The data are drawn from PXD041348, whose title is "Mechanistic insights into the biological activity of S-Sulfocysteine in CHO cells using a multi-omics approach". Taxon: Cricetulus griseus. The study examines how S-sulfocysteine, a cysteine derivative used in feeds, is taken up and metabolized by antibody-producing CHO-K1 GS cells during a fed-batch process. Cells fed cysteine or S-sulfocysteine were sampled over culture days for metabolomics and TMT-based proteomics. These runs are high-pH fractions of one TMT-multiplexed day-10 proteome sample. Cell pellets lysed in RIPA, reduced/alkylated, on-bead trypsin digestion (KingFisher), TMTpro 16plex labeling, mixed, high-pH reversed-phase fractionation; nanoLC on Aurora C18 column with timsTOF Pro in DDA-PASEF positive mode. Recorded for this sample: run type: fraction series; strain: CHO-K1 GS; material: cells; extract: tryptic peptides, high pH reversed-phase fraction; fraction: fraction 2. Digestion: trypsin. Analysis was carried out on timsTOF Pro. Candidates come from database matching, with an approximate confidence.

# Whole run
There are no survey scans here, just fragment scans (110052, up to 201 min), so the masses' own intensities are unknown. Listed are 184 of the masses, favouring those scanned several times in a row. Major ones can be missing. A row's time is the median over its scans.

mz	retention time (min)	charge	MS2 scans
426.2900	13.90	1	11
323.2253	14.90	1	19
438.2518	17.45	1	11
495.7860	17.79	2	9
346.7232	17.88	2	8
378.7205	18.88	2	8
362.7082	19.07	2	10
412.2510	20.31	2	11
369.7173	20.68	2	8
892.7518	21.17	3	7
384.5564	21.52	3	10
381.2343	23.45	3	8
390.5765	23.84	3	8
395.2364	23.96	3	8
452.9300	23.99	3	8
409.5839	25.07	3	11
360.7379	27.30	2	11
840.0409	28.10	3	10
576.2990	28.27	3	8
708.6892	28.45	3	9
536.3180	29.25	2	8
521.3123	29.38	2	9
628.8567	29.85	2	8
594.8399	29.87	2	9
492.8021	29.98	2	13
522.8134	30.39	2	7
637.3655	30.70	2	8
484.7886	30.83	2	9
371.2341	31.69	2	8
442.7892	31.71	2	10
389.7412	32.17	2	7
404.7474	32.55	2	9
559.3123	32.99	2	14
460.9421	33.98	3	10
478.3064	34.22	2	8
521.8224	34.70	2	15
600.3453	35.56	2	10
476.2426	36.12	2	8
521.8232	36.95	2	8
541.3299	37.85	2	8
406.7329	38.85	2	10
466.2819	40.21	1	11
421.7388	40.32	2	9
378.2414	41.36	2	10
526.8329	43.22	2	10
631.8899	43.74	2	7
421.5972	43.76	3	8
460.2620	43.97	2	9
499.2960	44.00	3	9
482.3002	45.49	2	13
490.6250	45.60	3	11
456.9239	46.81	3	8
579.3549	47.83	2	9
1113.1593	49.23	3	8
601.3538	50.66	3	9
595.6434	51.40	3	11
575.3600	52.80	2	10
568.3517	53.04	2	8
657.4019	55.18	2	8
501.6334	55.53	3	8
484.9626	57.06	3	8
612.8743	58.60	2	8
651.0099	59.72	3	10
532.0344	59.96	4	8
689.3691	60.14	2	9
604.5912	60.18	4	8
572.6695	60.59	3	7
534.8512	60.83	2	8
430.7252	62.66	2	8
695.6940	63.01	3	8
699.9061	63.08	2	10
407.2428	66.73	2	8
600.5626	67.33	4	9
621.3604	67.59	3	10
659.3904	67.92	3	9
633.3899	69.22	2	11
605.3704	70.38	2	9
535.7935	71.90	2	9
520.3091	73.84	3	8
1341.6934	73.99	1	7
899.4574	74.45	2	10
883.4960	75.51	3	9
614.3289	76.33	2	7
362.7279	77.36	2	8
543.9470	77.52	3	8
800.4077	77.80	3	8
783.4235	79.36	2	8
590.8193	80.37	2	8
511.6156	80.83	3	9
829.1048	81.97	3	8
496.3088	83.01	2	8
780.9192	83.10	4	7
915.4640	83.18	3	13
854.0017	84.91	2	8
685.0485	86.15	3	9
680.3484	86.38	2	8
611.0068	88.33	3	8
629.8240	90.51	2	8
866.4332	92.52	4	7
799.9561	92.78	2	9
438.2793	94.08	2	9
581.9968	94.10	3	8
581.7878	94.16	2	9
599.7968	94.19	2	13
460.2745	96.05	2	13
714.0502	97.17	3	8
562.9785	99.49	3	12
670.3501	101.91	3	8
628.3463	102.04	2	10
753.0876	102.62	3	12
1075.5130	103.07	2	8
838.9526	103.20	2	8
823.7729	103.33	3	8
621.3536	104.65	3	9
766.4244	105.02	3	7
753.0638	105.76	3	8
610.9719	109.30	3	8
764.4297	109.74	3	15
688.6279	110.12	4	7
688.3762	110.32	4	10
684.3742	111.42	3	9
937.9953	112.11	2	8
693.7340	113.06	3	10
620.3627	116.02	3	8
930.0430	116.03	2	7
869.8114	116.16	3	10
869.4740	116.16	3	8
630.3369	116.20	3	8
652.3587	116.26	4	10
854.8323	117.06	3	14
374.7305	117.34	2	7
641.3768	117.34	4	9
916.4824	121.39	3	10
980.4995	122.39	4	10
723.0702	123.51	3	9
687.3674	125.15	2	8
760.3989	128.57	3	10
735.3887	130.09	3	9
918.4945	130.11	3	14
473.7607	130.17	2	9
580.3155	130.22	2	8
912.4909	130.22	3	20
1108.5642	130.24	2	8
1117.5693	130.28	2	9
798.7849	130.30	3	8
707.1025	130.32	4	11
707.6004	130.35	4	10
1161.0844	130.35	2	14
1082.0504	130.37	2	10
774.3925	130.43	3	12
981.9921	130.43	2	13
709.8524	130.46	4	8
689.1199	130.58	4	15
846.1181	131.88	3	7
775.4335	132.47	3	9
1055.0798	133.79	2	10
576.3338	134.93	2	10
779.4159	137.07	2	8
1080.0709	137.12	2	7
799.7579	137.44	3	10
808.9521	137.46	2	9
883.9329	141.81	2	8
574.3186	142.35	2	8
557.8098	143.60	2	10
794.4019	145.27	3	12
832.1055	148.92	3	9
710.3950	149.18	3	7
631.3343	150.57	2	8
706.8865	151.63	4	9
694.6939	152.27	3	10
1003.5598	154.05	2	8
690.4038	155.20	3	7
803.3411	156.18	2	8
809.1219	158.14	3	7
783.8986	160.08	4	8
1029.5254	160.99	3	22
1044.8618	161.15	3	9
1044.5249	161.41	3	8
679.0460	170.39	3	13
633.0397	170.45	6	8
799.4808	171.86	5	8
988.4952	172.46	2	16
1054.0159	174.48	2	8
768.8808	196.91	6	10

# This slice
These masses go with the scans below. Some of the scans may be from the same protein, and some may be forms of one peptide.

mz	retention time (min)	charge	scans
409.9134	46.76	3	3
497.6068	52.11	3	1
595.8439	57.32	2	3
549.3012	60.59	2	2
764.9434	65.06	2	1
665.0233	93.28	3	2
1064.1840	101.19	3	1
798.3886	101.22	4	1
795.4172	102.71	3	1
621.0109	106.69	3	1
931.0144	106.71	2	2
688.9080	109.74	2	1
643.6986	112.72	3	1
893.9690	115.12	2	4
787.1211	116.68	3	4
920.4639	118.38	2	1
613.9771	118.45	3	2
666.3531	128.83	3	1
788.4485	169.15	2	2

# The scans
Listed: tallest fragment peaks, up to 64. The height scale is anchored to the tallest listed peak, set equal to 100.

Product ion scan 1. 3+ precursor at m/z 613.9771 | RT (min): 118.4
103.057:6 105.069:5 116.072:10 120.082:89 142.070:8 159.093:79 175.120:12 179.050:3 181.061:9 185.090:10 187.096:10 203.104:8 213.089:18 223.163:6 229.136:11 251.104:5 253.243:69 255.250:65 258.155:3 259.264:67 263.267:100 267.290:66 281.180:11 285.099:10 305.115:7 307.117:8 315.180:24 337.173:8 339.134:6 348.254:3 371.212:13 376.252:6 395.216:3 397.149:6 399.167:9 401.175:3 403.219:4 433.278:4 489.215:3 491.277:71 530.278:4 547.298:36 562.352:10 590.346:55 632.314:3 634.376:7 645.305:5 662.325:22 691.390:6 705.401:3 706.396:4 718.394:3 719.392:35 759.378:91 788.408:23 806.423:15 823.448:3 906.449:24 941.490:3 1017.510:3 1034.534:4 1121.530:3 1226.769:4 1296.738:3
Assigned peaks:
175.120: y1 +R
547.298: y4 +WVS
662.325: y5 +D
759.378: y6 +P
906.449: y7 +F
1121.530: y9 +SQ
376.252: b1 +(+304.21)-A
491.277: b2 +D
590.346: b3 +V
719.392: b4 +E
806.423: b5 +S
530.278: y4-NH3
645.305: y5-NH3
788.408: b5-H2O
348.254: a1
562.352: a3
691.390: a4
185.090: internal-PD-CO
213.089: internal-PD
399.167: internal-PDW
120.082: imm(F)
159.093: imm(W)
Matches:
1. (+304.21)-ADVESQFPDWVSR [99%]

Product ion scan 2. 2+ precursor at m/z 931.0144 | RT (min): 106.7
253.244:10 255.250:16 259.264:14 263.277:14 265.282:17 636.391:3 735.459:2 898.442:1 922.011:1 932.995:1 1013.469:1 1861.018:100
Assigned peaks:
636.391: y3 +QGK(+304.21)
735.459: y4 +V
898.442: b5
1013.469: b6 +D
922.011: precursor-H2O²⁺
1861.018: precursor
Matches:
1. (+304.21)-SEDYVDIVQGK(+304.21) [90%]

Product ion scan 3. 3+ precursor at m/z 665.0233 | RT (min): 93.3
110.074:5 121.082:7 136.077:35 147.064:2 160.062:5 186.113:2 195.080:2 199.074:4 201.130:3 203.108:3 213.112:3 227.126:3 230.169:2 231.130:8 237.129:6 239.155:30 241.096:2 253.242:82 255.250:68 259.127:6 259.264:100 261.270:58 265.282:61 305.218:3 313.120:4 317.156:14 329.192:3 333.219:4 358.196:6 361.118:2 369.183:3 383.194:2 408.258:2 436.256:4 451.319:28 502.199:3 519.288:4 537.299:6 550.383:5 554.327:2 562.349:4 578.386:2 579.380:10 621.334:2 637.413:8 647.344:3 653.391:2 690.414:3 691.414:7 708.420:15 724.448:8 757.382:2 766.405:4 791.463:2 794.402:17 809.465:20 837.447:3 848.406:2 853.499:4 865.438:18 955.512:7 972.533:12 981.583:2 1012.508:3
Assigned peaks:
451.319: y1 +K(+304.21)
550.383: y2 +V
637.413: y3 +S
724.448: y4 +S
853.499: y5 +E
436.256: b1 +(+304.21)-M
537.299: b2 +T
794.402: b4 +QE
865.438: b5 +A
1012.508: b6 +F
519.288: b2-H2O
647.344: b3-H2O
848.406: b5-NH3
408.258: a1
766.405: a4
837.447: a5
Matches:
1. (+304.21)-MTQEAFQESSVK(+304.21) [90%]

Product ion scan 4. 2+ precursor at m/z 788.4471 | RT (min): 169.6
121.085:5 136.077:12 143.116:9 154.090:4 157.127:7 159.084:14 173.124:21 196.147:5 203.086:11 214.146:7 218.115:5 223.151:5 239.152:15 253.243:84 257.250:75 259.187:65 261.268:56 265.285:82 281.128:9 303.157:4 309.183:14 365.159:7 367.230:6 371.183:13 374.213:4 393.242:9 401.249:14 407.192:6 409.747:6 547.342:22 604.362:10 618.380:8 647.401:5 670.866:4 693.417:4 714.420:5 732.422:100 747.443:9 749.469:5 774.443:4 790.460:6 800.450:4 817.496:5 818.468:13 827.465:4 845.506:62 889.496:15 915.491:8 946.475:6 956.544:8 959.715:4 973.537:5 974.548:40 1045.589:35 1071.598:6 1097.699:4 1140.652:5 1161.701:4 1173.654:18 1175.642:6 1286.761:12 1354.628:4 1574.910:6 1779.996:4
Assigned peaks:
547.342: b2 +(+304.21)-EL
604.362: b3 +G
732.422: b4 +Q
845.506: b5 +L
974.548: b6 +E
1045.589: b7 +A
1173.654: b8 +Q
956.544: b6-H2O
Matches:
1. (+304.21)-ELGQLEAQLASL [99%]

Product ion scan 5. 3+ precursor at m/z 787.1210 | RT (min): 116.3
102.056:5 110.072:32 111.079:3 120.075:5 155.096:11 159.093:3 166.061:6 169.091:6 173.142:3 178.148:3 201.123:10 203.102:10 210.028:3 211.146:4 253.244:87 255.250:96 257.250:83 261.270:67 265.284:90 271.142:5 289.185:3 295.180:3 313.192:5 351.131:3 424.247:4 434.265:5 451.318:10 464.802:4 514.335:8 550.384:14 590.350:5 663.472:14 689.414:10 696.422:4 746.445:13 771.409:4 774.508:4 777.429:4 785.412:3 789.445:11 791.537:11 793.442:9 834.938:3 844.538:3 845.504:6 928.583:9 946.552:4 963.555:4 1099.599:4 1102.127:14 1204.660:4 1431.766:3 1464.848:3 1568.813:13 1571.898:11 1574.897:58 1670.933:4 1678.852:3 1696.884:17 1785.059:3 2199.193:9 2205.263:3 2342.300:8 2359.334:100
Assigned peaks:
451.318: y1 +K(+304.21)
550.384: y2 +V
663.472: y3 +I
791.537: y4 +Q
928.583: y5 +H
464.802: y5²⁺
514.335: y6²⁺ +V
1670.933: y12
963.555: y15²⁺ +GVV
434.265: b1 +(+304.21)-E
590.350: b3 +GV
689.414: b4 +V
746.445: b5 +G
845.504: b6 +V
946.552: b7 +T
1204.660: b9 +EE
1431.766: b11 +QV
1568.813: b12 +H
1696.884: b13 +Q
774.508: y4-NH3
1678.852: b13-H2O
102.056: imm(E)
110.072: imm(H)
Matches:
1. (+304.21)-EGVVGVTEEQVHQIVK(+304.21) [99%]

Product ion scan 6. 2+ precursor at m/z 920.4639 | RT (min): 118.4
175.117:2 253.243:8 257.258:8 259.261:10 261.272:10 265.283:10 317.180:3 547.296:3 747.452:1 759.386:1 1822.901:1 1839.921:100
Same neutral mass as scan 1, in a different charge state and at about the same time. The peaks in common include that scan's y1, y4 and y6.
Assigned peaks:
175.117: y1 +R
547.296: y4 +WVS
759.386: y6 +PD
1839.921: precursor
Matches:
1. (+304.21)-ADVESQFPDWVSR [90%]

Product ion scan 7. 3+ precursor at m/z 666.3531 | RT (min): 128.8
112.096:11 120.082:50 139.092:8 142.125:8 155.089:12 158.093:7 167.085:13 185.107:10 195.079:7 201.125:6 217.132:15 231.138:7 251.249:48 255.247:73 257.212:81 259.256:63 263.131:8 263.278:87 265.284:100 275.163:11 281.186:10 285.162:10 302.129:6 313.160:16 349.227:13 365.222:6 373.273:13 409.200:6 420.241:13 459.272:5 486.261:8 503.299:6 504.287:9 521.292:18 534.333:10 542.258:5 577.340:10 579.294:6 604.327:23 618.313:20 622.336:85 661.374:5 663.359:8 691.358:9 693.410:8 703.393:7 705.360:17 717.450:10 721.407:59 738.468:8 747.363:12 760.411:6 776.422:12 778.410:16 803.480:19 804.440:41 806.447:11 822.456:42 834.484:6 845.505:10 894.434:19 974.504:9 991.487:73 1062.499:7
Assigned peaks:
503.299: y4
618.313: y5 +D
747.363: y6 +E
894.434: y7 +F
991.487: y8 +P
420.241: b1 +(+304.21)-D
521.292: b2 +T
622.336: b3 +T
721.407: b4 +V
822.456: b5 +T
158.093: y1-NH3
486.261: y4-NH3
579.294: y10-H2O²⁺
604.327: b3-H2O
703.393: b4-H2O
804.440: b5-H2O
693.410: a4
120.082: imm(F)
Matches:
1. (+304.21)-DTTVTLAPFEDTLNR [99%]

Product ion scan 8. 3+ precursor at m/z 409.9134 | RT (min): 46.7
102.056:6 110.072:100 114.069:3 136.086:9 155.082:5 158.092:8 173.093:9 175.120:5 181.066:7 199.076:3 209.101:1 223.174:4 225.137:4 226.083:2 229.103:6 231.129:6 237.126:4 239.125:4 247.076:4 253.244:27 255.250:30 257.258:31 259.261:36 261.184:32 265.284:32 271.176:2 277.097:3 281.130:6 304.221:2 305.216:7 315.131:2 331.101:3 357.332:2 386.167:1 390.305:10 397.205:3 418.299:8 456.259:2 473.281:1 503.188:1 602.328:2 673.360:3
Assigned peaks:
175.120: y1 +R
473.281: y4 +NAI
602.328: y5 +E
673.360: y6 +A
418.299: b1 +(+304.21)-I
158.092: y1-NH3
271.176: y2-NH3
456.259: y4-NH3
397.205: y7-NH3²⁺
390.305: a1
315.131: internal-AEN
386.167: internal-AENA
102.056: imm(E)
110.072: imm(H)
305.216: cleaved tag
Matches:
1. (+304.21)-IHAENAIR [90%]

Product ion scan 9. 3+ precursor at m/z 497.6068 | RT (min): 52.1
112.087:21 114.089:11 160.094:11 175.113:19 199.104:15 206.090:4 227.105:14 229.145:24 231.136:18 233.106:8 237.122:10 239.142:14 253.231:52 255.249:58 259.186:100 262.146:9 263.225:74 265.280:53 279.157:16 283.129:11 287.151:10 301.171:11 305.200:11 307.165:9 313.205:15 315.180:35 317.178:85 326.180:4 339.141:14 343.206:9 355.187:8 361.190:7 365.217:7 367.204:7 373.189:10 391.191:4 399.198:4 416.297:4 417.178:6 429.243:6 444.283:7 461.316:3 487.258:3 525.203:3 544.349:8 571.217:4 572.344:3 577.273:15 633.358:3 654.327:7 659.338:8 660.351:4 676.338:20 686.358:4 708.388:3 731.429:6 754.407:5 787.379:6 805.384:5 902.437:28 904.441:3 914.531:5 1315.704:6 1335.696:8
Assigned peaks:
262.146: y2 +SR
391.191: y3 +E
577.273: y4 +W
676.338: y5 +V
805.384: y6 +E
902.437: y7 +P
461.316: b1 +(+304.21)-R
914.531: b5
373.189: y3-H2O
787.379: y6-H2O
572.344: b2-NH3
112.087: imm(R-NH3)
Matches:
1. (+304.21)-RQPEVWESR [90%]

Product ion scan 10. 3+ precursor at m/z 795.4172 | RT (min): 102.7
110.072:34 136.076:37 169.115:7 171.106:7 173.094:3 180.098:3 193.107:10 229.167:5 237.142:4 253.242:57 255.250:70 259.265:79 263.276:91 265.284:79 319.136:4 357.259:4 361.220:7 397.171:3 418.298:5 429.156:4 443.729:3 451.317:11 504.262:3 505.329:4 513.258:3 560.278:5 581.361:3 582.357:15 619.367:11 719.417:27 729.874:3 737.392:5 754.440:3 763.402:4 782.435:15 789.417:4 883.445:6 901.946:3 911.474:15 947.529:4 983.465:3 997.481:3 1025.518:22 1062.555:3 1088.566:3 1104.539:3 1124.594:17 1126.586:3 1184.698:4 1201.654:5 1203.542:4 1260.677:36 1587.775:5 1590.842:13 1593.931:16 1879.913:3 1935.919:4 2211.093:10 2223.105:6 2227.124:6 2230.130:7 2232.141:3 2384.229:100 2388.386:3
Assigned peaks:
451.317: y1 +K(+304.21)
582.357: y2 +M
719.417: y3 +H
947.529: y5 +DI
1062.555: y6 +D
737.392: y10²⁺
883.445: y12²⁺ +YE
1879.913: y14 +GG
418.298: b1 +(+304.21)-I
505.329: b2 +S
619.367: b4 +GG
782.435: b5 +Y
911.474: b6 +E
1025.518: b7 +N
1124.594: b8 +V
901.946: b14²⁺
754.440: a5
789.417: precursor-H2O³⁺
2384.229: precursor
110.072: imm(H)
136.076: imm(Y)
Matches:
1. (+304.21)-ISGGYENVPTDDIHMK(+304.21) [99%]

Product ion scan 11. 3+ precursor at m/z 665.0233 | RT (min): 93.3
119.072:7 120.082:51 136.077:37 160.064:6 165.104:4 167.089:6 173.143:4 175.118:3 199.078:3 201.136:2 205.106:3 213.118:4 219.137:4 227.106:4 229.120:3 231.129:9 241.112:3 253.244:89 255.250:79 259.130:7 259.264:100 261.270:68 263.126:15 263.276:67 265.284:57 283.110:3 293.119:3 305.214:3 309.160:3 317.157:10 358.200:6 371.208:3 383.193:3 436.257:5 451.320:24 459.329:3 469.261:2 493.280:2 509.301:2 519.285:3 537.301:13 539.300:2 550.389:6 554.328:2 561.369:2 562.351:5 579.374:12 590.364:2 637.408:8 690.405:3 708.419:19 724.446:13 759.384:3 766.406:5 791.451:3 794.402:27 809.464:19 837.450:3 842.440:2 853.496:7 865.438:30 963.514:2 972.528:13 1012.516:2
The same precursor as scan 3 and at about the same time. Shared peaks include that scan's b2, b4, b5, b6, y1, y2, y4 and y5.
Assigned peaks:
451.320: y1 +K(+304.21)
550.389: y2 +V
724.446: y4 +SS
853.496: y5 +E
436.257: b1 +(+304.21)-M
537.301: b2 +T
794.402: b4 +QE
865.438: b5 +A
1012.516: b6 +F
519.285: b2-H2O
509.301: a2
766.406: a4
837.450: a5
120.082: imm(F)
305.214: cleaved tag
Matches:
1. (+304.21)-MTQEAFQESSVK(+304.21) [99%]

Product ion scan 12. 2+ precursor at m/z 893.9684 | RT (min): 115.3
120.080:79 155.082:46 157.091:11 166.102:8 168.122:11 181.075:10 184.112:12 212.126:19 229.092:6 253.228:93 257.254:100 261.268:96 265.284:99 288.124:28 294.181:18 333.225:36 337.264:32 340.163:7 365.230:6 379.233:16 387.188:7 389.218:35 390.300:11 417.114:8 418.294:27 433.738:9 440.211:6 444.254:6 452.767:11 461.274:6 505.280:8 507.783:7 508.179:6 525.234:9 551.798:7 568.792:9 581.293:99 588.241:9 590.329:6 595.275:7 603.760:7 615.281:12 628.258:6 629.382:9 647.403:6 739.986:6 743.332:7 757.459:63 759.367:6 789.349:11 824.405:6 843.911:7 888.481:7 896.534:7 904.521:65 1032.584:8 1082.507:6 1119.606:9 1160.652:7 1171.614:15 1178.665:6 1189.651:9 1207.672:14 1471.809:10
Assigned peaks:
288.124: y3 +PGD
387.188: y4 +V
581.293: y6 +PP
418.294: b1 +(+304.21)-I
629.382: b3 +PN
757.459: b4 +Q
904.521: b5 +F
1032.584: b6 +Q
1119.606: b7 +S
390.300: a1
294.181: internal-PPV
340.163: internal-PNQ
120.080: imm(F)
Matches:
1. (+304.21)-IPNQFQSSPPVPGD [99%]

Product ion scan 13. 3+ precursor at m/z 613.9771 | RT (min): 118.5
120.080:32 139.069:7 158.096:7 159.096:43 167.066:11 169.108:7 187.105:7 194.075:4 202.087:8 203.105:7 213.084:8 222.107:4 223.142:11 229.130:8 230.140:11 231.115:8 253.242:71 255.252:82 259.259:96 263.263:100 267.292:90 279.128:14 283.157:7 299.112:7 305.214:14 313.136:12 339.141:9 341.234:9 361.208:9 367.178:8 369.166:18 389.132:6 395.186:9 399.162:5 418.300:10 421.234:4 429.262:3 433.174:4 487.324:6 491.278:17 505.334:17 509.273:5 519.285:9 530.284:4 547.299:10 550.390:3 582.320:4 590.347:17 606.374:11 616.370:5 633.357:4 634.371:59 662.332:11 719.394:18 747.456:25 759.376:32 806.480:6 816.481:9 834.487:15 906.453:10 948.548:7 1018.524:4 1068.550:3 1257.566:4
The same precursor as scan 1 and at about the same time. Shared peaks include scan 1's b2, b3, b4, y4, y5, y6 and y7.
Assigned peaks:
547.299: y4
662.332: y5 +D
759.376: y6 +P
906.453: y7 +F
491.278: b2 +(+304.21)-AD
590.347: b3 +V
719.394: b4 +E
120.080: imm(F)
305.214: cleaved tag
Matches:
1. (+304.21)-ADVESQFPDWVSR [90%]

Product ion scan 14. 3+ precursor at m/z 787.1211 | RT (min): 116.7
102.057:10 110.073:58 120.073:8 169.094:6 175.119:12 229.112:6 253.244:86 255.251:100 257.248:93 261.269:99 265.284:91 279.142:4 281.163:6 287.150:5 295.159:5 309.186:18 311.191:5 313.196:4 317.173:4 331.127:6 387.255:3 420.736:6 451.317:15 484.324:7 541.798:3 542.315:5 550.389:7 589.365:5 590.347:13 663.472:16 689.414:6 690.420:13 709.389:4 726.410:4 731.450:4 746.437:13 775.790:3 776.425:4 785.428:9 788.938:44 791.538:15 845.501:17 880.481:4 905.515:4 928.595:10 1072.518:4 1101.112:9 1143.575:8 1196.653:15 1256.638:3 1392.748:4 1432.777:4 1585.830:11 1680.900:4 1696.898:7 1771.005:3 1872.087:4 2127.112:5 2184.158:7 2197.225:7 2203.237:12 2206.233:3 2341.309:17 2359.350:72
The same precursor as scan 5 and at about the same time. Recurring here: scan 5's b5, b6, b13, y1, y2, y3, y4 and y5.
Assigned peaks:
451.317: y1 +K(+304.21)
550.389: y2 +V
663.472: y3 +I
791.538: y4 +Q
928.595: y5 +H
590.347: b3 +(+304.21)-EGV
689.414: b4 +V
746.437: b5 +G
845.501: b6 +V
1696.898: b13
2359.350: precursor
110.073: imm(H)
Matches:
1. (+304.21)-EGVVGVTEEQVHQIVK(+304.21) [99%]

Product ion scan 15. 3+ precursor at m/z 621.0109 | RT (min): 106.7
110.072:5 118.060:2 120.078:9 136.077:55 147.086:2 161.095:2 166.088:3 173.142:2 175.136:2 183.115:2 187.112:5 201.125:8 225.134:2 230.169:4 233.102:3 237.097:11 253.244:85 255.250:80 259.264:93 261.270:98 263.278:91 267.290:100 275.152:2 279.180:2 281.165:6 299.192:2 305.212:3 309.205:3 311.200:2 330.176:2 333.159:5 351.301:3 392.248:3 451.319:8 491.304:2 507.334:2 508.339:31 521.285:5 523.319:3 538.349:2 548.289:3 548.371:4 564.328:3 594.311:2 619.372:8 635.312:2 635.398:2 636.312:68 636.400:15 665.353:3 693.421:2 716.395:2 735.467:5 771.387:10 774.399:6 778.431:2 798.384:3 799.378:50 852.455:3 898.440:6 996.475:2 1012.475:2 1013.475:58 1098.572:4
Same neutral mass as scan 2, in a different charge state and at about the same time. Recurring here: scan 2's b5, b6, y3 and y4.
Assigned peaks:
451.319: y1 +K(+304.21)
508.339: y2 +G
636.400: y3 +Q
735.467: y4 +V
392.248: b1 +(+304.21)-S
521.285: b2 +E
636.312: b3 +D
799.378: b4 +Y
898.440: b5 +V
1013.475: b6 +D
619.372: y3-NH3
523.319: y7-NH3²⁺
771.387: a4
136.077: imm(Y)
305.212: cleaved tag
Matches:
1. (+304.21)-SEDYVDIVQGK(+304.21) [99%]

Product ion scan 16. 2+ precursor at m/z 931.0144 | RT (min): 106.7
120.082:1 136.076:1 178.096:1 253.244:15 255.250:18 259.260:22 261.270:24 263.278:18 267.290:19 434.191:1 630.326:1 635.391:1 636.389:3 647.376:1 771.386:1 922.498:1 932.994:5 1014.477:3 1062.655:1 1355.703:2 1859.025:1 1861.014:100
Assigned peaks:
636.389: y3 +QGK(+304.21)
1062.655: y7
922.498: precursor-NH3²⁺
1861.014: precursor
136.076: imm(Y)
Matches:
1. (+304.21)-SEDYVDIVQGK(+304.21) [60%]

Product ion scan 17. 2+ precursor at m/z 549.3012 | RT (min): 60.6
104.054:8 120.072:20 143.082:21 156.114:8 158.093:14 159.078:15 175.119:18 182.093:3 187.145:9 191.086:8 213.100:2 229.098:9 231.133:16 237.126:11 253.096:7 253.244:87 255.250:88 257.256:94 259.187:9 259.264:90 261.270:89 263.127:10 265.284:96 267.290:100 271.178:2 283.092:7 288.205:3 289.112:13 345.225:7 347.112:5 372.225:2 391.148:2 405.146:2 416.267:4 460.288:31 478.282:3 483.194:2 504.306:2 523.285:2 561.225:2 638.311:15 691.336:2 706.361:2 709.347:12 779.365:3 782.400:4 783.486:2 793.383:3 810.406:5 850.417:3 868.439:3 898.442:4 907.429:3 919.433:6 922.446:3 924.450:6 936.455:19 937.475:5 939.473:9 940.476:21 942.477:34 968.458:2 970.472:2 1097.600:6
Assigned peaks:
175.119: y1 +R
288.205: y2 +L
460.288: y4 +AT
706.361: y6 +MD
523.285: b2 +(+304.21)-SM
638.311: b3 +D
709.347: b4 +A
810.406: b5 +T
158.093: y1-NH3
271.178: y2-NH3
372.225: y3-NH3
691.336: b4-H2O
782.400: a5
1097.600: precursor
104.054: imm(M)
Matches:
1. (+304.21)-SMDATLR [90%]

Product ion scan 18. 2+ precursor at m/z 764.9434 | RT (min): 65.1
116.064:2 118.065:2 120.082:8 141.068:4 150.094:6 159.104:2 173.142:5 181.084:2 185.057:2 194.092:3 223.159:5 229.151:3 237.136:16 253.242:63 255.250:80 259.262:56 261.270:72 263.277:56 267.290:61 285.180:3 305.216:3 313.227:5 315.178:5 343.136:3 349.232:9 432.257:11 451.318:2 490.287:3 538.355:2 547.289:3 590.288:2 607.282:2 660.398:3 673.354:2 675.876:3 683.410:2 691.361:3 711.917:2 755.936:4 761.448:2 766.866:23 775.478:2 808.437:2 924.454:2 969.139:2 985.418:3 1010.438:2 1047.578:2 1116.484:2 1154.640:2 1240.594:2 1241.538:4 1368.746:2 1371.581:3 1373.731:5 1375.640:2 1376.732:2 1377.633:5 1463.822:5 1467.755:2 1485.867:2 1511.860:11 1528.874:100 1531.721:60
Assigned peaks:
451.318: y1 +K(+304.21)
538.355: y2 +S
490.287: b2 +(+304.21)-AN
660.398: b4 +GL
761.448: b5 +T
755.936: precursor-H2O²⁺
1528.874: precursor
305.216: cleaved tag
Matches:
1. (+304.21)-ANGLTTESK(+304.21) [85%]

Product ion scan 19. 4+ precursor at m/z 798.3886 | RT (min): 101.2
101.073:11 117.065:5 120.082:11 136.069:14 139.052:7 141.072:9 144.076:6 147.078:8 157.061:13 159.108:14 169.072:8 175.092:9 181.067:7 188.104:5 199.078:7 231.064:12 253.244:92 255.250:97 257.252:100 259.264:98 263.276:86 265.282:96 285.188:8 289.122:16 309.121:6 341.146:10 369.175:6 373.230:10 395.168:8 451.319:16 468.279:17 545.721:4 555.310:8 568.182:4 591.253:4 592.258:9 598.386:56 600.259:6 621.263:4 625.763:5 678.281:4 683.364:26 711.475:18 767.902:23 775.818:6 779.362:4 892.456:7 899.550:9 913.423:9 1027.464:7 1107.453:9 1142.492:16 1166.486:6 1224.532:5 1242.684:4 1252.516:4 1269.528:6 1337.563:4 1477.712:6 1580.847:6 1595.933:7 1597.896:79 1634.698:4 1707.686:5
Assigned peaks:
451.319: y1 +K(+304.21)
598.386: y2 +F
711.475: y3 +L
899.550: y5 +ST
1242.684: y9
468.279: b1 +(+304.21)-Y
555.310: b2 +S
683.364: b3 +Q
913.423: b5 +DD
1027.464: b6 +N
1142.492: b7 +D
1269.528: b9-NH3
120.082: imm(F)
Matches:
1. (+304.21)-YSQDDNDGSSSSGASSVAGSQSTLFK(+304.21) [90%]

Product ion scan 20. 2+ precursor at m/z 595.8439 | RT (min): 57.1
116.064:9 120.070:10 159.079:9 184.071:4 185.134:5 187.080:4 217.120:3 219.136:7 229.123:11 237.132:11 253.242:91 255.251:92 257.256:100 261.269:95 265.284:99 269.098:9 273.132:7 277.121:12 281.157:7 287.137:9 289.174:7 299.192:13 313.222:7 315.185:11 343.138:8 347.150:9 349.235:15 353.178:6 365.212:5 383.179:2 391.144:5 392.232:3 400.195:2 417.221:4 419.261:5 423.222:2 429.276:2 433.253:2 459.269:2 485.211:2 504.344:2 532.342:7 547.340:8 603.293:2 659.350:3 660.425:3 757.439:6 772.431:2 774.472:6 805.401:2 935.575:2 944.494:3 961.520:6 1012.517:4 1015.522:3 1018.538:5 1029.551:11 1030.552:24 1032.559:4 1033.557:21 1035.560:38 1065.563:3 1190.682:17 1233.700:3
Assigned peaks:
417.221: y3 +QNR
659.350: y5 +IE
772.431: y6 +L
419.261: b1 +(+304.21)-N
532.342: b2 +L
774.472: b4 +IE
400.195: y3-NH3
757.439: b4-NH3
504.344: a2
1190.682: precursor
Matches:
1. (+304.21)-NLIEQNR [80%]

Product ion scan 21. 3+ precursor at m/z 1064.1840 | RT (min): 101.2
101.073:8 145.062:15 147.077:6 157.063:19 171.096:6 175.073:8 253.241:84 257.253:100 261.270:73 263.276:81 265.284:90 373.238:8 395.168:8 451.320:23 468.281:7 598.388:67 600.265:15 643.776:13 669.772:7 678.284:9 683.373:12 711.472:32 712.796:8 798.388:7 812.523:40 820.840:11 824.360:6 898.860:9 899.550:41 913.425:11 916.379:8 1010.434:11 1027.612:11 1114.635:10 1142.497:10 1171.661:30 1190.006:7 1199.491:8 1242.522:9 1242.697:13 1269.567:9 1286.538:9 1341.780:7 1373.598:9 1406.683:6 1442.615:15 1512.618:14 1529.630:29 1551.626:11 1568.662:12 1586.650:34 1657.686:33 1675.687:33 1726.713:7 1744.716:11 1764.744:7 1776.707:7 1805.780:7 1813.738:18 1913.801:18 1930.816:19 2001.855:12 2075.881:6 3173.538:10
The same neutral mass as scan 19, at another charge and at about the same time. Shared peaks include scan 19's b3, b5, b7, y1, y2, y3, y5 and y9.
Assigned peaks:
451.320: y1 +K(+304.21)
598.388: y2 +F
711.472: y3 +L
812.523: y4 +T
899.550: y5 +S
1027.612: y6 +Q
1114.635: y7 +S
1171.661: y8 +G
1242.697: y9 +A
1341.780: y10 +V
468.281: b1 +(+304.21)-Y
683.373: b3 +SQ
798.388: b4 +D
913.425: b5 +D
1142.497: b7 +ND
1199.491: b8 +G
1286.538: b9 +S
1373.598: b10 +S
1675.687: b14
1010.434: b6-NH3
1442.615: b11-H2O
1529.630: b12-H2O
1586.650: b13-H2O
1657.686: b14-H2O
1744.716: b15-H2O
1930.816: b17-H2O
2001.855: b18-H2O
145.062: internal-GS
147.077: internal-SS-CO
175.073: internal-SS
Matches:
1. (+304.21)-YSQDDNDGSSSSGASSVAGSQSTLFK(+304.21) [99%]

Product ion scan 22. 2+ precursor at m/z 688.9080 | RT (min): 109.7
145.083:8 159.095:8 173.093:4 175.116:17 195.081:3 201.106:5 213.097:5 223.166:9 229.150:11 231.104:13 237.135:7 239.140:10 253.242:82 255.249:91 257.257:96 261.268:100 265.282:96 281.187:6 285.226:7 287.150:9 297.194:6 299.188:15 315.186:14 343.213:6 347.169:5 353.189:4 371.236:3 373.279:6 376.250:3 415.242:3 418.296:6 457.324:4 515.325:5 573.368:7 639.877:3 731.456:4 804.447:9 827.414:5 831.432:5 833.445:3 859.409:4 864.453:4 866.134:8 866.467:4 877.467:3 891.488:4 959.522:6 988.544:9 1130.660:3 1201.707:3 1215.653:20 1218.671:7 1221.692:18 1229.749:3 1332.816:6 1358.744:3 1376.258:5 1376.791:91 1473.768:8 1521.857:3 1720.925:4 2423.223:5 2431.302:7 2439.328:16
Assigned peaks:
175.116: y1 +R
573.368: y5
959.522: y8 +QEE
418.296: b1 +(+304.21)-I
804.447: b4 +QEE
988.544: b6 +LA
371.236: y3-H2O
1376.791: precursor
Matches:
1. (+304.21)-IQEELATLR [90%]

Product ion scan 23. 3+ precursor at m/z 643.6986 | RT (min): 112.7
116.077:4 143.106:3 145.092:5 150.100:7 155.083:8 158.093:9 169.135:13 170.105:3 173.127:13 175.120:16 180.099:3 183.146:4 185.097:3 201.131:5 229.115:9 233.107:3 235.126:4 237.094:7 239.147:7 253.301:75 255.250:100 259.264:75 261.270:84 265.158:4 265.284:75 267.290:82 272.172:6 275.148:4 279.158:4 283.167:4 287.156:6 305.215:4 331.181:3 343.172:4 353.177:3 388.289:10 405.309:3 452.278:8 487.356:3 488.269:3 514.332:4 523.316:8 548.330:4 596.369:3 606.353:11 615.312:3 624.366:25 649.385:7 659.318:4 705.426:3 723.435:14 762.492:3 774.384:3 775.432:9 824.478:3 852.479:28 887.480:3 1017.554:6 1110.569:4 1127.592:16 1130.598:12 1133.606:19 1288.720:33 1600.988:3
Assigned peaks:
452.278: b1 +(+304.21)-F
523.316: b2 +A
624.366: b3 +T
723.435: b4 +V
852.479: b5 +E
606.353: b3-H2O
705.426: b4-H2O
596.369: a3
824.478: a5
305.215: cleaved tag
Matches:
1. (+304.21)-FATVEVTDK(+304.21)PVD [60%]

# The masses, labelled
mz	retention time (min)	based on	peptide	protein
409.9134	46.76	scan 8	(+304.21)-IHAENAIR	Charged multivesicular body protein 1B2 (A0A8C2LI48)
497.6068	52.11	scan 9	(+304.21)-RQPEVWESR	Sun2
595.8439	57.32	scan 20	(+304.21)-NLIEQNR (uncertain)	Plod2, if the peptide is right
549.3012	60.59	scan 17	(+304.21)-SMDATLR	Charged multivesicular body protein 1B2 (A0A8C2LI48)
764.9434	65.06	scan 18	(+304.21)-ANGLTTESK(+304.21)	Sun2
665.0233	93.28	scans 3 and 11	(+304.21)-MTQEAFQESSVK(+304.21)	Sun2
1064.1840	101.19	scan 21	(+304.21)-YSQDDNDGSSSSGASSVAGSQSTLFK(+304.21)	Sun2
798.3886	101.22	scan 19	(+304.21)-YSQDDNDGSSSSGASSVAGSQSTLFK(+304.21)	Sun2
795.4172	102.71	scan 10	(+304.21)-ISGGYENVPTDDIHMK(+304.21)	Plod2
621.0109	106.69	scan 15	(+304.21)-SEDYVDIVQGK(+304.21)	Plod2
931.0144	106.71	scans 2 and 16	(+304.21)-SEDYVDIVQGK(+304.21)	Plod2
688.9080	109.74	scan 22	(+304.21)-IQEELATLR	Sun2
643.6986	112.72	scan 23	(+304.21)-FATVEVTDK(+304.21)PVD (uncertain)	Hebp1, if the peptide is right
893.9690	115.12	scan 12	(+304.21)-IPNQFQSSPPVPGD	Hebp1
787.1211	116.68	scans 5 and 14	(+304.21)-EGVVGVTEEQVHQIVK(+304.21)	Sun2
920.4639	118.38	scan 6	(+304.21)-ADVESQFPDWVSR	Sun2
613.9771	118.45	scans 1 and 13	(+304.21)-ADVESQFPDWVSR	Sun2
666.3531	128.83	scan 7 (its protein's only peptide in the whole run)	(+304.21)-DTTVTLAPFEDTLNR	Tmem38b (rests on one peptide)
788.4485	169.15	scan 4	(+304.21)-ELGQLEAQLASL	Sun2

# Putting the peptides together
- Scans 1, 3, 4, 5, 6, 9, 11, 13, 14, 18, 19, 21 and 22: 8 peptides of Protein unc-84-like B (Sun2, G3I2J5). These scans cover residues 11-36, 124-132, 269-277, 368-376, 411-434, 464-476 and 531-546 of its 730 residues.
- Scans 2, 10 and 15: 2 peptides of Procollagen-lysine,2-oxoglutarate 5-dioxygenase 2 (Plod2, A0A8C2N5H0). These scans cover residues 446-456 and 625-640 of its 763 residues. Scans 16 and 20 may belong here too.
- Scans 8 and 17: 2 peptides of Charged multivesicular body protein 1B2 (LOC100755586, A0A8C2LI48). These scans cover residues 50-57 and 98-104 of its 199 residues.